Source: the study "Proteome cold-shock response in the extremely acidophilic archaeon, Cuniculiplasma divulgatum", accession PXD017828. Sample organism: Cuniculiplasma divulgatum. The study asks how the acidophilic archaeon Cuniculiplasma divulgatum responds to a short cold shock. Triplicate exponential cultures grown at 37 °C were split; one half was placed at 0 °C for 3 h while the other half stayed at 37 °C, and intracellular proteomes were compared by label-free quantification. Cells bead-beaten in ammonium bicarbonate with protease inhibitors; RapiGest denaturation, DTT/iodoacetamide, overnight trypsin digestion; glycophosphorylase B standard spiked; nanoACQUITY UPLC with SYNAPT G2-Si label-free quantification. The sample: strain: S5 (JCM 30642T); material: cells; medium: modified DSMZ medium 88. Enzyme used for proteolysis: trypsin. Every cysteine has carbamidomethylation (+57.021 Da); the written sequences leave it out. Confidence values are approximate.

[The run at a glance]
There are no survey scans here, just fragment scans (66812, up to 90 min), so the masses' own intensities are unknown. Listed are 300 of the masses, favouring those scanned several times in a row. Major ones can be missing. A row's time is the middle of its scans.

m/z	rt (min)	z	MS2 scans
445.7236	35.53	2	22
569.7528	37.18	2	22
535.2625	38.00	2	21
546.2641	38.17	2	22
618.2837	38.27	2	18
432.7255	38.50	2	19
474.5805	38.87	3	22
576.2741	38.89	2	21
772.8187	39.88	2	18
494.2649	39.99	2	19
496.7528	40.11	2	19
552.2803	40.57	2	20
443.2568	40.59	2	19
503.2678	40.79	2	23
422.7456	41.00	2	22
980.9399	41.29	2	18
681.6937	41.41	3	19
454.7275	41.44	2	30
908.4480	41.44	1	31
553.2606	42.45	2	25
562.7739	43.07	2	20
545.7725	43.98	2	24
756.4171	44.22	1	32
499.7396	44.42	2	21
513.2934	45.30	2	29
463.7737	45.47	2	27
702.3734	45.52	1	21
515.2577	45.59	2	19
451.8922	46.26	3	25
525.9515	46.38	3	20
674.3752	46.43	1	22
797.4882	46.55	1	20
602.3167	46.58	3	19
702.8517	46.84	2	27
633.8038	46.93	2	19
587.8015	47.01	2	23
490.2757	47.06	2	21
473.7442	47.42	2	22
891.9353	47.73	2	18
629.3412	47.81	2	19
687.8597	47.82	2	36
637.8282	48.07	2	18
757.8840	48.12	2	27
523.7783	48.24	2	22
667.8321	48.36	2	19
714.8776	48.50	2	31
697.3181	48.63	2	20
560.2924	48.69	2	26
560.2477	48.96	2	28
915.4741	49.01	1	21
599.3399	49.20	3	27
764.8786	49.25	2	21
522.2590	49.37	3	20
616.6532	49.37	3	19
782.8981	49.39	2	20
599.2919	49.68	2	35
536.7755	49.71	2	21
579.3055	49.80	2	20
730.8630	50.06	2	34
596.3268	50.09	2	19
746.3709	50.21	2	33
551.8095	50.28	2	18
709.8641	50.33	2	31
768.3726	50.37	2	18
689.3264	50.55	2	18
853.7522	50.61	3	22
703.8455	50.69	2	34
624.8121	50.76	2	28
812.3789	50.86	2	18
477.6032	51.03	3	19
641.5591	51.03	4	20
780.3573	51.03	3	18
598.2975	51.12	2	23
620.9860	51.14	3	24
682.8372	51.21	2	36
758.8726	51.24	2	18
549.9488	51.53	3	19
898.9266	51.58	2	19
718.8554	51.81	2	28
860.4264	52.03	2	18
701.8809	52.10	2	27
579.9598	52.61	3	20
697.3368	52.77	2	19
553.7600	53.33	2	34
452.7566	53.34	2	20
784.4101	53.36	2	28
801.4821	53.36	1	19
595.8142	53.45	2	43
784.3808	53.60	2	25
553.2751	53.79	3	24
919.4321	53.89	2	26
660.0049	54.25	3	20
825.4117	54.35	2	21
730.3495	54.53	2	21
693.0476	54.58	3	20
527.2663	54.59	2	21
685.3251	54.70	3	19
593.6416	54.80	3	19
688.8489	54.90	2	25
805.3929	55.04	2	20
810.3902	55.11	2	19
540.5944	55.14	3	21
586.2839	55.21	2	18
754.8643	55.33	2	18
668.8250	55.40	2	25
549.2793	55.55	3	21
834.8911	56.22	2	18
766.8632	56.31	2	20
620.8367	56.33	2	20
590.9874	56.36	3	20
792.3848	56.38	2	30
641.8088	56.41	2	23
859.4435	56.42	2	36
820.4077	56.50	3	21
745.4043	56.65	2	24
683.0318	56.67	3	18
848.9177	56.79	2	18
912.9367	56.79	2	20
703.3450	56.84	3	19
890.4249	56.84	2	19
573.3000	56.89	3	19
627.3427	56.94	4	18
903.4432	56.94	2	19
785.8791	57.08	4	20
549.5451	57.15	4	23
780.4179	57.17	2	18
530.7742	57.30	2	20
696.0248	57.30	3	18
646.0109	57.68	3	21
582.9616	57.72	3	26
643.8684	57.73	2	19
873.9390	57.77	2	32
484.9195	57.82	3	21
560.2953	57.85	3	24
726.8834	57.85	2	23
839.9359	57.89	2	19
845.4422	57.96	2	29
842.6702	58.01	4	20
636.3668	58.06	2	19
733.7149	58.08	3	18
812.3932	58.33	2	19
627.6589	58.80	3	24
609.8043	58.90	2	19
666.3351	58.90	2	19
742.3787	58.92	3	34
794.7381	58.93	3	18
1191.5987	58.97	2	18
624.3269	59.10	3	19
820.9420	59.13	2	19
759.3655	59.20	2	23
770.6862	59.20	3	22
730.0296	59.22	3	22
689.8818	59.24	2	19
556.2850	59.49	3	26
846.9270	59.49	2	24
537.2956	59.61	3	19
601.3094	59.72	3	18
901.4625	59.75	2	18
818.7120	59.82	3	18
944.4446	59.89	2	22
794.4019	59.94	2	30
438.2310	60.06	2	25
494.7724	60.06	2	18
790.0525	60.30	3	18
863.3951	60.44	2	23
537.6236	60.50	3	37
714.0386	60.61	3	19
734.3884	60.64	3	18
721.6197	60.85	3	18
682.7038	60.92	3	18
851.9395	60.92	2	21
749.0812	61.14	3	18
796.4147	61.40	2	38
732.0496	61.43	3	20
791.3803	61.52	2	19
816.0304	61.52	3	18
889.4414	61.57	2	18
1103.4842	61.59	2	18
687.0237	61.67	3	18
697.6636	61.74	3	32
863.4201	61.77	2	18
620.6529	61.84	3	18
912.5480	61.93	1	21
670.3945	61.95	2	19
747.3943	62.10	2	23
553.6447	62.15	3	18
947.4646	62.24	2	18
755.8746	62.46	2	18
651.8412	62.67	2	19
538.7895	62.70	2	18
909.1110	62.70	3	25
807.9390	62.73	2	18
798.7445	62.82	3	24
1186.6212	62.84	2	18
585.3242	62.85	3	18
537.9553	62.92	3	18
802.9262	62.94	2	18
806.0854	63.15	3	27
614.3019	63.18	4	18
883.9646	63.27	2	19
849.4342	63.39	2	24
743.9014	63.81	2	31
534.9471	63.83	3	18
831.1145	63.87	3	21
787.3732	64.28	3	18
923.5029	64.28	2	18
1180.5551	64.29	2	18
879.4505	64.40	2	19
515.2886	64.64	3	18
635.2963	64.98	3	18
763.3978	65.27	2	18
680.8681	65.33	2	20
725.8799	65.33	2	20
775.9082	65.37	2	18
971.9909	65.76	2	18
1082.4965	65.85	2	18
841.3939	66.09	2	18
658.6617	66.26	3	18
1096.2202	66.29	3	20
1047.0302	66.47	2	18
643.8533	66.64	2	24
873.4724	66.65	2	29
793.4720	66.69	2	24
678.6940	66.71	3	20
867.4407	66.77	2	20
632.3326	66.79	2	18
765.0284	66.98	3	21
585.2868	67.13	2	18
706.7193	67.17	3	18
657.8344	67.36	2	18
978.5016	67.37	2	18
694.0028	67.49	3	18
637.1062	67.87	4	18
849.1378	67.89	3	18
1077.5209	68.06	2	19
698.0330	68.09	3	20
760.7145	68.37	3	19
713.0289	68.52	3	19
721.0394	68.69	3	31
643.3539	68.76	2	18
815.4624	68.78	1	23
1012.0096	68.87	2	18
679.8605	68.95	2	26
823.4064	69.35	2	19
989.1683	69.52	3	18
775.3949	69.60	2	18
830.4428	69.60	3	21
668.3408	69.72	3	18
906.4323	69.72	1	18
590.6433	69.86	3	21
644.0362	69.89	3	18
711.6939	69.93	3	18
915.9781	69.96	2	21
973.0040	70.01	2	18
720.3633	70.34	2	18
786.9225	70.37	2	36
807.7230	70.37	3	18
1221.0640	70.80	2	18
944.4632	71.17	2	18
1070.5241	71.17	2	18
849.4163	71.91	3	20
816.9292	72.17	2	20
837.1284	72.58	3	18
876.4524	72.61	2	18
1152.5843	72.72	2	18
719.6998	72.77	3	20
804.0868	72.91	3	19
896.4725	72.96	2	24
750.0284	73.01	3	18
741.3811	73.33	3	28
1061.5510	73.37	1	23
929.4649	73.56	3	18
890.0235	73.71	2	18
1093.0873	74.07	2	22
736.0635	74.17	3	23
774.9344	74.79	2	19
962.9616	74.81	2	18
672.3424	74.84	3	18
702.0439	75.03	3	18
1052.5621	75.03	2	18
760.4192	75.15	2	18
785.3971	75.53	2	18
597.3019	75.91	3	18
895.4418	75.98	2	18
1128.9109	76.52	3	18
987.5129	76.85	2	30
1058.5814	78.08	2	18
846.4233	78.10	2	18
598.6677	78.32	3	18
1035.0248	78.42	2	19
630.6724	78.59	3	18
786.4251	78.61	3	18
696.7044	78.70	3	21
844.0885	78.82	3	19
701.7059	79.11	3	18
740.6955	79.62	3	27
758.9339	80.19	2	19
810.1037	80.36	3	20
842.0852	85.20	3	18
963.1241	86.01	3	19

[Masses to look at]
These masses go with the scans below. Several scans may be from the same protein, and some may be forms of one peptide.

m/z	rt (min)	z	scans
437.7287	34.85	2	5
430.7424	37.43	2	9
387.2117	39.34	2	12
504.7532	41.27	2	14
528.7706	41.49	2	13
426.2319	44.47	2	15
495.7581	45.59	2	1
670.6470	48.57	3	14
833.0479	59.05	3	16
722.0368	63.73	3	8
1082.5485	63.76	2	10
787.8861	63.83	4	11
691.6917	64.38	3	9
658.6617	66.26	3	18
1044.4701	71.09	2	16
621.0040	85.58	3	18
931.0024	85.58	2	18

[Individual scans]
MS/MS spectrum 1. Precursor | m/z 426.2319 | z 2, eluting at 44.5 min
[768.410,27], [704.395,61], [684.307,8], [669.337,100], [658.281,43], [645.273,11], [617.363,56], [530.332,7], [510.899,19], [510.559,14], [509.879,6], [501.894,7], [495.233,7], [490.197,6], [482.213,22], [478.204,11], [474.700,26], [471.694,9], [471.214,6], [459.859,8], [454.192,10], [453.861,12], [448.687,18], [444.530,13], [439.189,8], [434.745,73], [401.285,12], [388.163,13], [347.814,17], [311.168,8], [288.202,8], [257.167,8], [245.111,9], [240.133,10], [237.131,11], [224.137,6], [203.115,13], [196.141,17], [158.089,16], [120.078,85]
Peptide matches:
#1 FSSEIIR, 0.95
Assignments: 288.202 y2; 401.285 y3; 530.332 y4; 617.363 y5; 704.395 y6

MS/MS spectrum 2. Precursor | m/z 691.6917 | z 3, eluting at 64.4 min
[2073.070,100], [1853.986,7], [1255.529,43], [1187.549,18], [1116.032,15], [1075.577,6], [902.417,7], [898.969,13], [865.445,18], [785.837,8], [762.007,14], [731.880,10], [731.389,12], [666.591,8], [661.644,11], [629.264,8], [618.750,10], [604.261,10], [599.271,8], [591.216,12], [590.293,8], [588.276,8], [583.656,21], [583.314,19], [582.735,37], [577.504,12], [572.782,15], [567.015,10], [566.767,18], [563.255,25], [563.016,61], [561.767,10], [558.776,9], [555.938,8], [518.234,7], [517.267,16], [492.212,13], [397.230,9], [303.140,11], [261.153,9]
Peptide matches:
#1 LYEVEIHNPIFTEINNK, 0.90
Assignments: 261.153 y2; 865.445 y7; 898.969 y15++; 1075.577 y9; 2073.070 parent

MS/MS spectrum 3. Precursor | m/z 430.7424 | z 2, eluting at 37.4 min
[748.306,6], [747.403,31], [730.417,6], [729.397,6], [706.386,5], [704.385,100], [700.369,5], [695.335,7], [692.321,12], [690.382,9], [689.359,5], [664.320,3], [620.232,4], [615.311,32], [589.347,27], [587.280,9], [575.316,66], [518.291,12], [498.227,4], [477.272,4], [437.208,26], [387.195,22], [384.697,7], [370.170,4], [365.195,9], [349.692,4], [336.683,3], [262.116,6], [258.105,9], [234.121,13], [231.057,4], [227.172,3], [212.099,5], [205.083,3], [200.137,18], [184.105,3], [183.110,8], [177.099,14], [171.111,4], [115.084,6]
Peptide matches:
#1 LGTAEITR, 0.90
Assignments: 171.111 b2; 336.683 y6-H2O++; 365.195 y7-H2O++; 518.291 y4; 690.382 y6; 729.397 y7-H2O; 747.403 y7

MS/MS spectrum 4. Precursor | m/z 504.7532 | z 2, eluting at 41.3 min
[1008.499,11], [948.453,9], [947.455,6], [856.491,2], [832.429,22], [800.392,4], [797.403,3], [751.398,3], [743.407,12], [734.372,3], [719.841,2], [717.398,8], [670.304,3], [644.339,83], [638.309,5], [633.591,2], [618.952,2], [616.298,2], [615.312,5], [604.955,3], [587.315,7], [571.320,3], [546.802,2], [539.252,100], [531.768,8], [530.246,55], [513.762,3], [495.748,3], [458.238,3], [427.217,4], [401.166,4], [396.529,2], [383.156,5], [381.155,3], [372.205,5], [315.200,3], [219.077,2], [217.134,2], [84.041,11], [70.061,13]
Peptide matches:
#1 EQINFTEK, 0.90
Assignments: 495.748 parent-H2O++; 638.309 y5; 734.372 y6-NH3; 751.398 y6; 1008.499 parent

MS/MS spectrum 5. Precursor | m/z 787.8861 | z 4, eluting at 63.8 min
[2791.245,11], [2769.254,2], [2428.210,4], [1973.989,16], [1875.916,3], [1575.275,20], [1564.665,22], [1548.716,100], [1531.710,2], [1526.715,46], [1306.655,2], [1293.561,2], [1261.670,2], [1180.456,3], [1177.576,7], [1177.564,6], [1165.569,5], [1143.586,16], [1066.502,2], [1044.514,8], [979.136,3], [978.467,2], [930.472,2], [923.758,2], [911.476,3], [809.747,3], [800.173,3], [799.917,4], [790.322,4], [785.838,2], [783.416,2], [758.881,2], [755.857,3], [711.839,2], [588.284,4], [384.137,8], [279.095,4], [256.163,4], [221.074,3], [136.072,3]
Peptide matches:
#1 LFALNHNLSEQNHNELVPQLMNGGMAEK, 0.60
Assignments: 588.284 y11++; 758.881 y14++; 1973.989 b17

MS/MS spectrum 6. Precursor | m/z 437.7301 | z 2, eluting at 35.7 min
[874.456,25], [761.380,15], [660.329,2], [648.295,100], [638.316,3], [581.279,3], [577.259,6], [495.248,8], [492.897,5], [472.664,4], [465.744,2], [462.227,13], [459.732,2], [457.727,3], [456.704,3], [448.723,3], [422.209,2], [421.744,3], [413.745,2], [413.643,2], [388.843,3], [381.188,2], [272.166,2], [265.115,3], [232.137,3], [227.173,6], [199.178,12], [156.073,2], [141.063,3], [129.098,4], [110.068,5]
Peptide matches:
#1 IIADTEGR, 0.90
Assignments: 199.178 a2; 227.173 b2; 232.137 y2; 381.188 y7++; 462.227 y4; 577.259 y5; 648.295 y6; 761.380 y7; 874.456 parent

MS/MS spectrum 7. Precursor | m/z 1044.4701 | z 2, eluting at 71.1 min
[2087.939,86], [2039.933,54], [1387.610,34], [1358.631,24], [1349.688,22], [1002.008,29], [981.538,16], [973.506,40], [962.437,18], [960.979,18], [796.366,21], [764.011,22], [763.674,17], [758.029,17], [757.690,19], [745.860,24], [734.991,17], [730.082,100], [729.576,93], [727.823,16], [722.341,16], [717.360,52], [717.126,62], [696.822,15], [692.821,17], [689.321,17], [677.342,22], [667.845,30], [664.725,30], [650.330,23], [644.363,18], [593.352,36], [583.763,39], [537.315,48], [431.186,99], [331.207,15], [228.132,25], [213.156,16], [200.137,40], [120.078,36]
Peptide matches:
#1 NAYGGTEMIENIFNETER, 0.60
Assignments: 689.321 y11-H2O++; 2087.939 parent

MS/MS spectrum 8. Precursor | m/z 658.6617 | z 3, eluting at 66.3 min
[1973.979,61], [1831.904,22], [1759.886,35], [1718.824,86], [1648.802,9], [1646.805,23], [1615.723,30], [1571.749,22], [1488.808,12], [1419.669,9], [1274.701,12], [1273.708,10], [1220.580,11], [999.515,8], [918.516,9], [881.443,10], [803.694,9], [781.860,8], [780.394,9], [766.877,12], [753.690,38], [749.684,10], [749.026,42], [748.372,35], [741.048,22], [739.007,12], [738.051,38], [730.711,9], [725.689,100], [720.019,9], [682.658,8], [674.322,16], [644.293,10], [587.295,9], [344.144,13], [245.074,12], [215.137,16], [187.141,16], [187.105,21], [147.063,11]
Peptide matches:
#1 DVLNLQASENFLCSHVK, 0.90
Assignments: 187.105 a2; 766.877 y13++; 1220.580 y10; 1419.669 y12; 1646.805 y14; 1759.886 y15; 1973.979 parent

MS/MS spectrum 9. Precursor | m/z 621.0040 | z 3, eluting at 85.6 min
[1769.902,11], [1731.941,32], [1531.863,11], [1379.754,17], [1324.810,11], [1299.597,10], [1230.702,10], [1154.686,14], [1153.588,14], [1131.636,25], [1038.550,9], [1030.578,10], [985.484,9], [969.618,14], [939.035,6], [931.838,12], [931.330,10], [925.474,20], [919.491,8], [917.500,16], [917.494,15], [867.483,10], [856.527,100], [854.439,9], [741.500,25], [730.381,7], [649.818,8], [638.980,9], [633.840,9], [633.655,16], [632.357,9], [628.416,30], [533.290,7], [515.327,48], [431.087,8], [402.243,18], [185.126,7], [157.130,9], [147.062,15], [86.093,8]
Peptide matches:
#1 IGLTDMVTLGEVVSDAIK, 0.90
Assignments: 533.290 y5; 632.357 y6; 730.381 b7; 917.494 y9; 1030.578 y10; 1131.636 y11; 1230.702 y12

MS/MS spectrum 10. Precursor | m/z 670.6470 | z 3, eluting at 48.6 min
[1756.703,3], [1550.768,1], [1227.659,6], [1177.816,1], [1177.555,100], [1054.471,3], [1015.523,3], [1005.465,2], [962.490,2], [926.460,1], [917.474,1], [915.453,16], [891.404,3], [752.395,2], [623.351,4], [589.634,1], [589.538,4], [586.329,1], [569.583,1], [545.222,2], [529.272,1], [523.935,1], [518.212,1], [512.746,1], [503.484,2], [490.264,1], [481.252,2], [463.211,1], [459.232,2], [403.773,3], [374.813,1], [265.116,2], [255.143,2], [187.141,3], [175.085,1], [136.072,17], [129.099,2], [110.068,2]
Peptide matches: no confident match

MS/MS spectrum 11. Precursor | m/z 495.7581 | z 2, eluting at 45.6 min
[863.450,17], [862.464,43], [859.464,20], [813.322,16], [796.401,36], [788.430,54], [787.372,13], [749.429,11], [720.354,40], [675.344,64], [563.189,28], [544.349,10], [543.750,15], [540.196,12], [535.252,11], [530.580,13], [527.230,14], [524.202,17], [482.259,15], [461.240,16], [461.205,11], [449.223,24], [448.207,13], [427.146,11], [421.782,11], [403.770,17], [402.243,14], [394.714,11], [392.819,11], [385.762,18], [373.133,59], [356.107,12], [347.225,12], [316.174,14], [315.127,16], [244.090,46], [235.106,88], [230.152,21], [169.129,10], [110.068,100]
Peptide matches:
#1 MALGTDLGGR, 0.90
Assignments: 316.174 b3; 394.714 y8++; 402.243 y4; 675.344 y7; 788.430 y8; 859.464 y9

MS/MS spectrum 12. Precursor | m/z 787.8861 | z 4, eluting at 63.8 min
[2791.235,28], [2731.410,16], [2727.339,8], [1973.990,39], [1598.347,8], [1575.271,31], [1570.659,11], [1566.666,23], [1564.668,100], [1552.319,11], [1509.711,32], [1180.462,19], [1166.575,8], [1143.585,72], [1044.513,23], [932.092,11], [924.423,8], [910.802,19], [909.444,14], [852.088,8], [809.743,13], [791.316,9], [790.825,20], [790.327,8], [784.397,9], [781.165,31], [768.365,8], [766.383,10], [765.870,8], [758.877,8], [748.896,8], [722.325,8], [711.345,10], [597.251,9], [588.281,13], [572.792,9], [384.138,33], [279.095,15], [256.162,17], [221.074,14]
Peptide matches:
#1 LFALNHNLSEQNHNELVPQLMNGGMAEK, 0.60
Assignments: 588.281 y11++; 758.877 y14++; 1509.711 y27-NH3++; 1973.990 b17

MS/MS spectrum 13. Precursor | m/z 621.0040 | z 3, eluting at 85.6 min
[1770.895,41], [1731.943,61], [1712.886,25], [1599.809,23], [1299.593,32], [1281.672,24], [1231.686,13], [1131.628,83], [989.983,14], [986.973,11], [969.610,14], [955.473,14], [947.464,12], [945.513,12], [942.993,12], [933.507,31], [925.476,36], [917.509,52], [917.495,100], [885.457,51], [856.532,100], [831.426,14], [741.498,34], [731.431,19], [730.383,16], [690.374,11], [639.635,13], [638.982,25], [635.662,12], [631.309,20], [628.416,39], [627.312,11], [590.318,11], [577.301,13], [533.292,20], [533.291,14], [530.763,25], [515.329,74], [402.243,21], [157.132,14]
The same precursor as scan 9 and at about the same time. Shared peaks include scan 9's b7, y5, y9 and y11.
Peptide matches:
#1 IGLTDMVTLGEVVSDAIK, 0.90
Assignments: 533.292 y5; 631.309 b6; 730.383 b7; 731.431 y7; 831.426 b8; 917.495 y9; 1131.628 y11

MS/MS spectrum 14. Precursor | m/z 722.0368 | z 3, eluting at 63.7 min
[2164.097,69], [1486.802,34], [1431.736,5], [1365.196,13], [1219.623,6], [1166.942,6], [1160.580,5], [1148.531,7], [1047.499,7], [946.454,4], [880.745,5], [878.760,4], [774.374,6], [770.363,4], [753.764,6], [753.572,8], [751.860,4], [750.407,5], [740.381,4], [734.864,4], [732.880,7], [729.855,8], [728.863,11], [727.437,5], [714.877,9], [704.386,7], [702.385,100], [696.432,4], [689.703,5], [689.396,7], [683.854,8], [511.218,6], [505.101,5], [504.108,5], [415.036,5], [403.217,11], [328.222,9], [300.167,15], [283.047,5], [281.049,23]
Peptide matches:
#1 TFFGPQGGIVLTNNEELAEK, 0.60
Assignments: 946.454 y8; 1047.499 y9; 1160.580 y10; 1486.802 y14; 2164.097 parent

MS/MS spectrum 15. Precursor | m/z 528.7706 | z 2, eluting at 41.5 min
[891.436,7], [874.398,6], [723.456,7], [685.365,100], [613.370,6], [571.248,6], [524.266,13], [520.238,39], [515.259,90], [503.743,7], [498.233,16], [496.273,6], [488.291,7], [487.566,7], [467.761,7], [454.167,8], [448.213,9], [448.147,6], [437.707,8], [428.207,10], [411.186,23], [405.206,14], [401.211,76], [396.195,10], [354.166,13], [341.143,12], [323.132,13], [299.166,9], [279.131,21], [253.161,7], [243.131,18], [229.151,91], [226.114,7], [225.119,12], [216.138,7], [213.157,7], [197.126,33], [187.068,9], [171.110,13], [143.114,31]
Peptide matches:
#1 EIEGLNPER, 0.99
Assignments: 225.119 b2-H2O; 243.131 b2; 341.143 NPE internal; 354.166 b3-H2O; 401.211 y3; 411.186 b4-H2O; 498.233 y4-NH3; 515.259 y4; 524.266 b5-H2O; 685.365 y6

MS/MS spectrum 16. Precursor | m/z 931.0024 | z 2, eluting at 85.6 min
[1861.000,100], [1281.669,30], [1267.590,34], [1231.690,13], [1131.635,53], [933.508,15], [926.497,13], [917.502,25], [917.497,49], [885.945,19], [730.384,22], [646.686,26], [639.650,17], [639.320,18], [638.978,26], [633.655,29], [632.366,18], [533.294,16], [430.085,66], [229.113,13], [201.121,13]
Same neutral mass as scan 9, in a different charge state and at about the same time. Shared peaks include scan 9's b7, y5, y6, y9 and y11.
Peptide matches:
#1 IGLTDMVTLGEVVSDAIK, 0.60
Assignments: 533.294 y5; 632.366 y6; 730.384 b7; 917.497 y9; 926.497 b9-H2O; 1131.635 y11; 1861.000 parent

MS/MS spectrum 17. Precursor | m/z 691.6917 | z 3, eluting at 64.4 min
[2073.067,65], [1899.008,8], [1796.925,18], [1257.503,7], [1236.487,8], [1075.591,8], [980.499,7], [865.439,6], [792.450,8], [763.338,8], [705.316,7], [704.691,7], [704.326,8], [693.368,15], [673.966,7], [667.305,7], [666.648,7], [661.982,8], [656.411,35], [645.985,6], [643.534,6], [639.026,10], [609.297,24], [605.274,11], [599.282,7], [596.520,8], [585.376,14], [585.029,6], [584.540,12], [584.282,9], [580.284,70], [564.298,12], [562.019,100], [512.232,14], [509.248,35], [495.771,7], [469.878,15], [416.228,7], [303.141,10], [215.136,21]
Peptide matches:
#1 LYEVEIHNPIFTEINNK, 0.90
Assignments: 865.439 y7; 980.499 y16++; 1075.591 y9; 1796.925 y15; 2073.067 parent

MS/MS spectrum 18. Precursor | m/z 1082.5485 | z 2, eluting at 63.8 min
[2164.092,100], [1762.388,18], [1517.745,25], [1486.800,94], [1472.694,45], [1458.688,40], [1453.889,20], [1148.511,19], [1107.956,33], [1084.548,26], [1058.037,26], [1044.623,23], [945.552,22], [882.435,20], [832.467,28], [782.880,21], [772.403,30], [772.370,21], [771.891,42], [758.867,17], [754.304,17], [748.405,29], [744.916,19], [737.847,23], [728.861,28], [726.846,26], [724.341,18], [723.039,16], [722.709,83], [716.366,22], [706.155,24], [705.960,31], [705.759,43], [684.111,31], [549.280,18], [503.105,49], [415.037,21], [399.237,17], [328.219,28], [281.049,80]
Peptide matches:
#1 TFFGPQGGIVLTNNEELAEK, 0.60
Assignments: 1486.800 y14; 2164.092 parent

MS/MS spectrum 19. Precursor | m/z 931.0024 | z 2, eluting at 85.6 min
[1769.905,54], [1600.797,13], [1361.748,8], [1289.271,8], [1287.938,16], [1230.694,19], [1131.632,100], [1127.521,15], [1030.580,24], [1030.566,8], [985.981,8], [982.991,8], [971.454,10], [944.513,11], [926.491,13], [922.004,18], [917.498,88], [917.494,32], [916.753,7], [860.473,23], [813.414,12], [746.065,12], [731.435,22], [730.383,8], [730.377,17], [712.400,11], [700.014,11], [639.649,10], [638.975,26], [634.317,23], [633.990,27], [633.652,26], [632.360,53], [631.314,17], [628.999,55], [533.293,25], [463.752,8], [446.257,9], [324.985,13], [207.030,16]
The same neutral mass as scan 9, in a different charge state and at about the same time. The peaks in common include scan 9's b7, y5, y6, y9, y10, y11 and y12.
Peptide matches:
#1 IGLTDMVTLGEVVSDAIK, 0.99
Assignments: 446.257 y4; 533.293 y5; 631.314 b6; 632.360 y6; 730.377 y14-NH3++; 730.383 b7; 731.435 y7; 813.414 b8-H2O; 860.473 y8; 917.494 y9; 922.004 parent-H2O++; 926.491 b9-H2O; 944.513 b9; 1030.580 y10; 1131.632 y11; 1230.694 y12; 1361.748 y13

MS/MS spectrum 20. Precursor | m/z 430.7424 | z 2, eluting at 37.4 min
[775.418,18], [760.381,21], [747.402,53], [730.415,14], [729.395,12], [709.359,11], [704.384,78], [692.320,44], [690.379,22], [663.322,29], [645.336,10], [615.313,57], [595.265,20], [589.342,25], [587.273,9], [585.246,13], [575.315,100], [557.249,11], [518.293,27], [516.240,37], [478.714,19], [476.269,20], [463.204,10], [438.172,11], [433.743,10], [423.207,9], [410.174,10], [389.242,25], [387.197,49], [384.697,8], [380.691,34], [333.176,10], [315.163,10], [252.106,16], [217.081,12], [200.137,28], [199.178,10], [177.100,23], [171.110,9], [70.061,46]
Same precursor as scan 3 and at about the same time. The peaks in common include scan 3's b2, y4, y6 and y7.
Peptide matches:
#1 LGTAEITR, 0.98
Assignments: 171.110 b2; 518.293 y4; 690.379 y6; 729.395 y7-H2O; 747.402 y7

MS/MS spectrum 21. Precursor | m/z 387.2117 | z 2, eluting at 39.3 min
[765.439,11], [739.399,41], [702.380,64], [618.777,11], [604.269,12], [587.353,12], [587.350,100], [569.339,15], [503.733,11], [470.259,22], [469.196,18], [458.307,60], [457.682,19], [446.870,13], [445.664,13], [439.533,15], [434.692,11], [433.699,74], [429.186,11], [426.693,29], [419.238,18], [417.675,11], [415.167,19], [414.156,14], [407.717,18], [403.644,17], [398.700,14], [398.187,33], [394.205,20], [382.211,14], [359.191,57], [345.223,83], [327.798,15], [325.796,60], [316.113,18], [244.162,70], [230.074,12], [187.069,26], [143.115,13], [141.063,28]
Peptide matches:
#1 ADELGIR, 0.99
Assignments: 187.069 b2; 316.113 b3; 345.223 y3; 458.307 y4; 569.339 y5-H2O; 587.350 y5; 702.380 y6

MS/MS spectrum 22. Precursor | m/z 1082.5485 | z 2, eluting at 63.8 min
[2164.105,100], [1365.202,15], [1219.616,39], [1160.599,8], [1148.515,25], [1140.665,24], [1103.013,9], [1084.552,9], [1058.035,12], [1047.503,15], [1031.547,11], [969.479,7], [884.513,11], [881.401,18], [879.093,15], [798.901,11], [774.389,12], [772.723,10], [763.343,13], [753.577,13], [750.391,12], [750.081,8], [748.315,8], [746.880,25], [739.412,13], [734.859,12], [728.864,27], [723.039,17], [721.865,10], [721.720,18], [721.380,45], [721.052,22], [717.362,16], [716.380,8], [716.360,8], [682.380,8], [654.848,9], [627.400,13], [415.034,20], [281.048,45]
Peptide matches:
#1 TFFGPQGGIVLTNNEELAEK, 0.60
Assignments: 798.901 y15-H2O++; 1047.503 y9; 1160.599 y10; 2164.105 parent

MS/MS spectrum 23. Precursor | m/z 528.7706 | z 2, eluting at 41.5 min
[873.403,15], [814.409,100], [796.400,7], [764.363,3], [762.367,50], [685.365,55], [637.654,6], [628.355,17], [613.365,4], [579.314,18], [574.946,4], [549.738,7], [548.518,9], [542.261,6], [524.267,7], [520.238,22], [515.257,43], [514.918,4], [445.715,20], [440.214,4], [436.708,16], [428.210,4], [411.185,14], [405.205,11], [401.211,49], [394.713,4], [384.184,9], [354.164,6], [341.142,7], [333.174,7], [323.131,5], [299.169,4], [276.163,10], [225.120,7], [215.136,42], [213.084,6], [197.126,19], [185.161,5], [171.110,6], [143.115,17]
The same precursor as scan 15 and at about the same time. The peaks in common include that scan's y3, y4 and y6.
Peptide matches:
#1 EIEGLNPER, 0.99
Assignments: 215.136 a2; 225.120 b2-H2O; 354.164 b3-H2O; 384.184 y3-NH3; 401.211 y3; 411.185 b4-H2O; 515.257 y4; 524.267 b5-H2O; 685.365 y6; 796.400 y7-H2O; 814.409 y7

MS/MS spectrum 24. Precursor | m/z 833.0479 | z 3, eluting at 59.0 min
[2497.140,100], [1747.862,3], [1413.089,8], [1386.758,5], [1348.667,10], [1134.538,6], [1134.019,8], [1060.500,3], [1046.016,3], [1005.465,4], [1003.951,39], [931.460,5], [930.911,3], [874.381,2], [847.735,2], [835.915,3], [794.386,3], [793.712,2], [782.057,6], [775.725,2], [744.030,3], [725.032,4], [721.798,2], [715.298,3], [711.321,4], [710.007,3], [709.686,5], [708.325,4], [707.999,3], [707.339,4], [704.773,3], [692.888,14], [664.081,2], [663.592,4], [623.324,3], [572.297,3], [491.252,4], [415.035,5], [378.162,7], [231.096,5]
Peptide matches:
#1 TEFIPYSEEKQEIDYDSFEK, 0.60
Assignments: 231.096 b2; 378.162 b3; 491.252 b4; 1003.951 y16++; 1060.500 y17++; 1134.019 y18++; 2497.140 parent

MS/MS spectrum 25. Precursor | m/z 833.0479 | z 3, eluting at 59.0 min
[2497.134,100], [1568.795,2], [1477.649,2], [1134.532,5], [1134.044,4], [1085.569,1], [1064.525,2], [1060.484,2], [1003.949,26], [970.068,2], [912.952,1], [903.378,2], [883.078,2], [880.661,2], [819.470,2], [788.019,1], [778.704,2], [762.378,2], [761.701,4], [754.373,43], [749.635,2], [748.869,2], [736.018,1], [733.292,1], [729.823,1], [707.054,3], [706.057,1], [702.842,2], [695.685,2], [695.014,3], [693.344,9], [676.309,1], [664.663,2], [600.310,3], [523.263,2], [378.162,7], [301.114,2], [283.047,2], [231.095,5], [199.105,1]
Peptide matches:
#1 TEFIPYSEEKQEIDYDSFEK, 0.60
Assignments: 231.095 b2; 378.162 b3; 903.378 y7; 1003.949 y16++; 1060.484 y17++; 1134.044 y18++; 2497.134 parent

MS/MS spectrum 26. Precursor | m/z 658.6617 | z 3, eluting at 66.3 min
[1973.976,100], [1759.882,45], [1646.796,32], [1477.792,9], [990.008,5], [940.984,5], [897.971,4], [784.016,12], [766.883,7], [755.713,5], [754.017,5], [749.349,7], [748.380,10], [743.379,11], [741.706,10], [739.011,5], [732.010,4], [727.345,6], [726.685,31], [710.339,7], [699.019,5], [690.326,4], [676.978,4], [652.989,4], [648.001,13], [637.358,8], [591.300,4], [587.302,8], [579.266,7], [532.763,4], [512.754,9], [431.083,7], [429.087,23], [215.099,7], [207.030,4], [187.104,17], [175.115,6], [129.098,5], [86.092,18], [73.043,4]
The same precursor as scan 8 and at about the same time. The peaks in common include scan 8's y13++, y14 and y15.
Peptide matches:
#1 DVLNLQASENFLCSHVK, 0.90
Assignments: 187.104 a2; 215.099 b2; 587.302 y15+++; 652.989 parent-NH3+++; 710.339 y12++; 743.379 y6; 766.883 y13++; 1646.796 y14; 1759.882 y15; 1973.976 parent

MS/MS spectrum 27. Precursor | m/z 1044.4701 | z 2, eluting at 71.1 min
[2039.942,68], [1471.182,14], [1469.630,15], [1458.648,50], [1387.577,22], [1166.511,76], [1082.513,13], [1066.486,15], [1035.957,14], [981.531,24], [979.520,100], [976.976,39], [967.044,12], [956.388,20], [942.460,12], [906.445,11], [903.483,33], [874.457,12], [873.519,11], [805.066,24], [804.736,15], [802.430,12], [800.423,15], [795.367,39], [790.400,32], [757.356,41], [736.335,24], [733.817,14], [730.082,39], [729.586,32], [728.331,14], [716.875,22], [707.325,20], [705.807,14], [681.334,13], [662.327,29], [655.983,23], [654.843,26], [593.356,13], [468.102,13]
Peptide matches:
#1 NAYGGTEMIENIFNETER, 0.60
Assignments: 795.367 y6; 1035.957 parent-NH3++

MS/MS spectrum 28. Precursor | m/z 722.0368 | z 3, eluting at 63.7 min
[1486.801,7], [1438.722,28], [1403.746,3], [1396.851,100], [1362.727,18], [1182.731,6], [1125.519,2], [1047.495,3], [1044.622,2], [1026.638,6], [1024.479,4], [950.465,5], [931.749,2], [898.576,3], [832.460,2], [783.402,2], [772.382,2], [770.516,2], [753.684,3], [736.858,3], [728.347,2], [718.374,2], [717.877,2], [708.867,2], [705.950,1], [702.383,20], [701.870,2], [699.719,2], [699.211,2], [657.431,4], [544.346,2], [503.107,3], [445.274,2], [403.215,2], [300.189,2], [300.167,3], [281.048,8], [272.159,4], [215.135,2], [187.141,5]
Peptide matches:
#1 TFFGPQGGIVLTNNEELAEK, 0.60
Assignments: 718.374 y6; 1047.495 y9; 1486.801 y14

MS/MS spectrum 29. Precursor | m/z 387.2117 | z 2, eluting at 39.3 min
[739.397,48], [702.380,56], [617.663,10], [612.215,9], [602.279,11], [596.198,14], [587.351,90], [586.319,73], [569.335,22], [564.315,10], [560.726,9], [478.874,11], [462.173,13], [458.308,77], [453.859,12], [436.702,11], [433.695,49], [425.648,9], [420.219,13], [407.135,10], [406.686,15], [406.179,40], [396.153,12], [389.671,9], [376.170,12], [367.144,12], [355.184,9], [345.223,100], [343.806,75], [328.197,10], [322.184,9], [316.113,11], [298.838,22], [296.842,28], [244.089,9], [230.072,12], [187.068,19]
Same precursor as scan 21 and at about the same time. The peaks in common include scan 21's b2, b3, y3, y4, y5 and y6.
Peptide matches:
#1 ADELGIR, 0.99
Assignments: 187.068 b2; 316.113 b3; 328.197 y3-NH3; 345.223 y3; 458.308 y4; 569.335 y5-H2O; 587.351 y5; 702.380 y6

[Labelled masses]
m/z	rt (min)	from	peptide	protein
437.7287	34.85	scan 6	IIADTEGR	Glycine hydroxymethyltransferase (A0A1N5TAK7)
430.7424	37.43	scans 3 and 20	LGTAEITR	Glycine hydroxymethyltransferase (A0A1N5TAK7)
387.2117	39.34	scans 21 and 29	ADELGIR	rpl32e
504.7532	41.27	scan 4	EQINFTEK	Bifunctional phosphoglucose/phosphomannose isomerase (A0A1N5TS54)
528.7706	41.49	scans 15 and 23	EIEGLNPER	rpl32e
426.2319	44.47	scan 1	FSSEIIR	Bifunctional phosphoglucose/phosphomannose isomerase (A0A1N5TS54)
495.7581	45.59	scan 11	MALGTDLGGR	Glycine hydroxymethyltransferase (A0A1N5TAK7)
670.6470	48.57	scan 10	no label	-
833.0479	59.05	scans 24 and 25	TEFIPYSEEKQEIDYDSFEK (uncertain)	Glycine hydroxymethyltransferase (A0A1N5TAK7), if the peptide is right
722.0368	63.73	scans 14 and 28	TFFGPQGGIVLTNNEELAEK (uncertain)	Glycine hydroxymethyltransferase (A0A1N5TAK7), if the peptide is right
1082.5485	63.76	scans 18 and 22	TFFGPQGGIVLTNNEELAEK (uncertain)	Glycine hydroxymethyltransferase (A0A1N5TAK7), if the peptide is right
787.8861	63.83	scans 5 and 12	LFALNHNLSEQNHNELVPQLMNGGMAEK (uncertain)	Bifunctional phosphoglucose/phosphomannose isomerase (A0A1N5TS54), if the peptide is right
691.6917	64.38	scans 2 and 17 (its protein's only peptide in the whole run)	LYEVEIHNPIFTEINNK	Uncharacterized protein (A0A1N5W088) (rests on one peptide)
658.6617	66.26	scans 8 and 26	DVLNLQASENFLCSHVK	Glycine hydroxymethyltransferase (A0A1N5TAK7)
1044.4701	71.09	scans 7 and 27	NAYGGTEMIENIFNETER (uncertain)	Glycine hydroxymethyltransferase (A0A1N5TAK7), if the peptide is right
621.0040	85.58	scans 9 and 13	IGLTDMVTLGEVVSDAIK	Glycine hydroxymethyltransferase (A0A1N5TAK7)
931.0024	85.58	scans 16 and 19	IGLTDMVTLGEVVSDAIK	Glycine hydroxymethyltransferase (A0A1N5TAK7)

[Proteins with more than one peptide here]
- Scans 1 and 4: 2 peptides of Bifunctional phosphoglucose/phosphomannose isomerase (CPM_0635, A0A1N5TS54). These scans cover residues 18-25 and 260-266 of its 317 residues. Scans 5 and 12 may belong here too.
- Scans 3, 6, 8, 9, 11, 13, 19, 20 and 26: 5 peptides of Glycine hydroxymethyltransferase (CPM_0478, A0A1N5TAK7). These scans cover residues 21-47 and 339-372 of its 393 residues. Scans 7, 14, 16, 18, 22, 24, 25, 27 and 28 may belong here too.
- Scans 15, 21, 23 and 29: 2 peptides of Large ribosomal subunit protein eL32 (rpl32e, A0A1N5W095). These scans cover residues 94-102 and 123-129 of its 136 residues.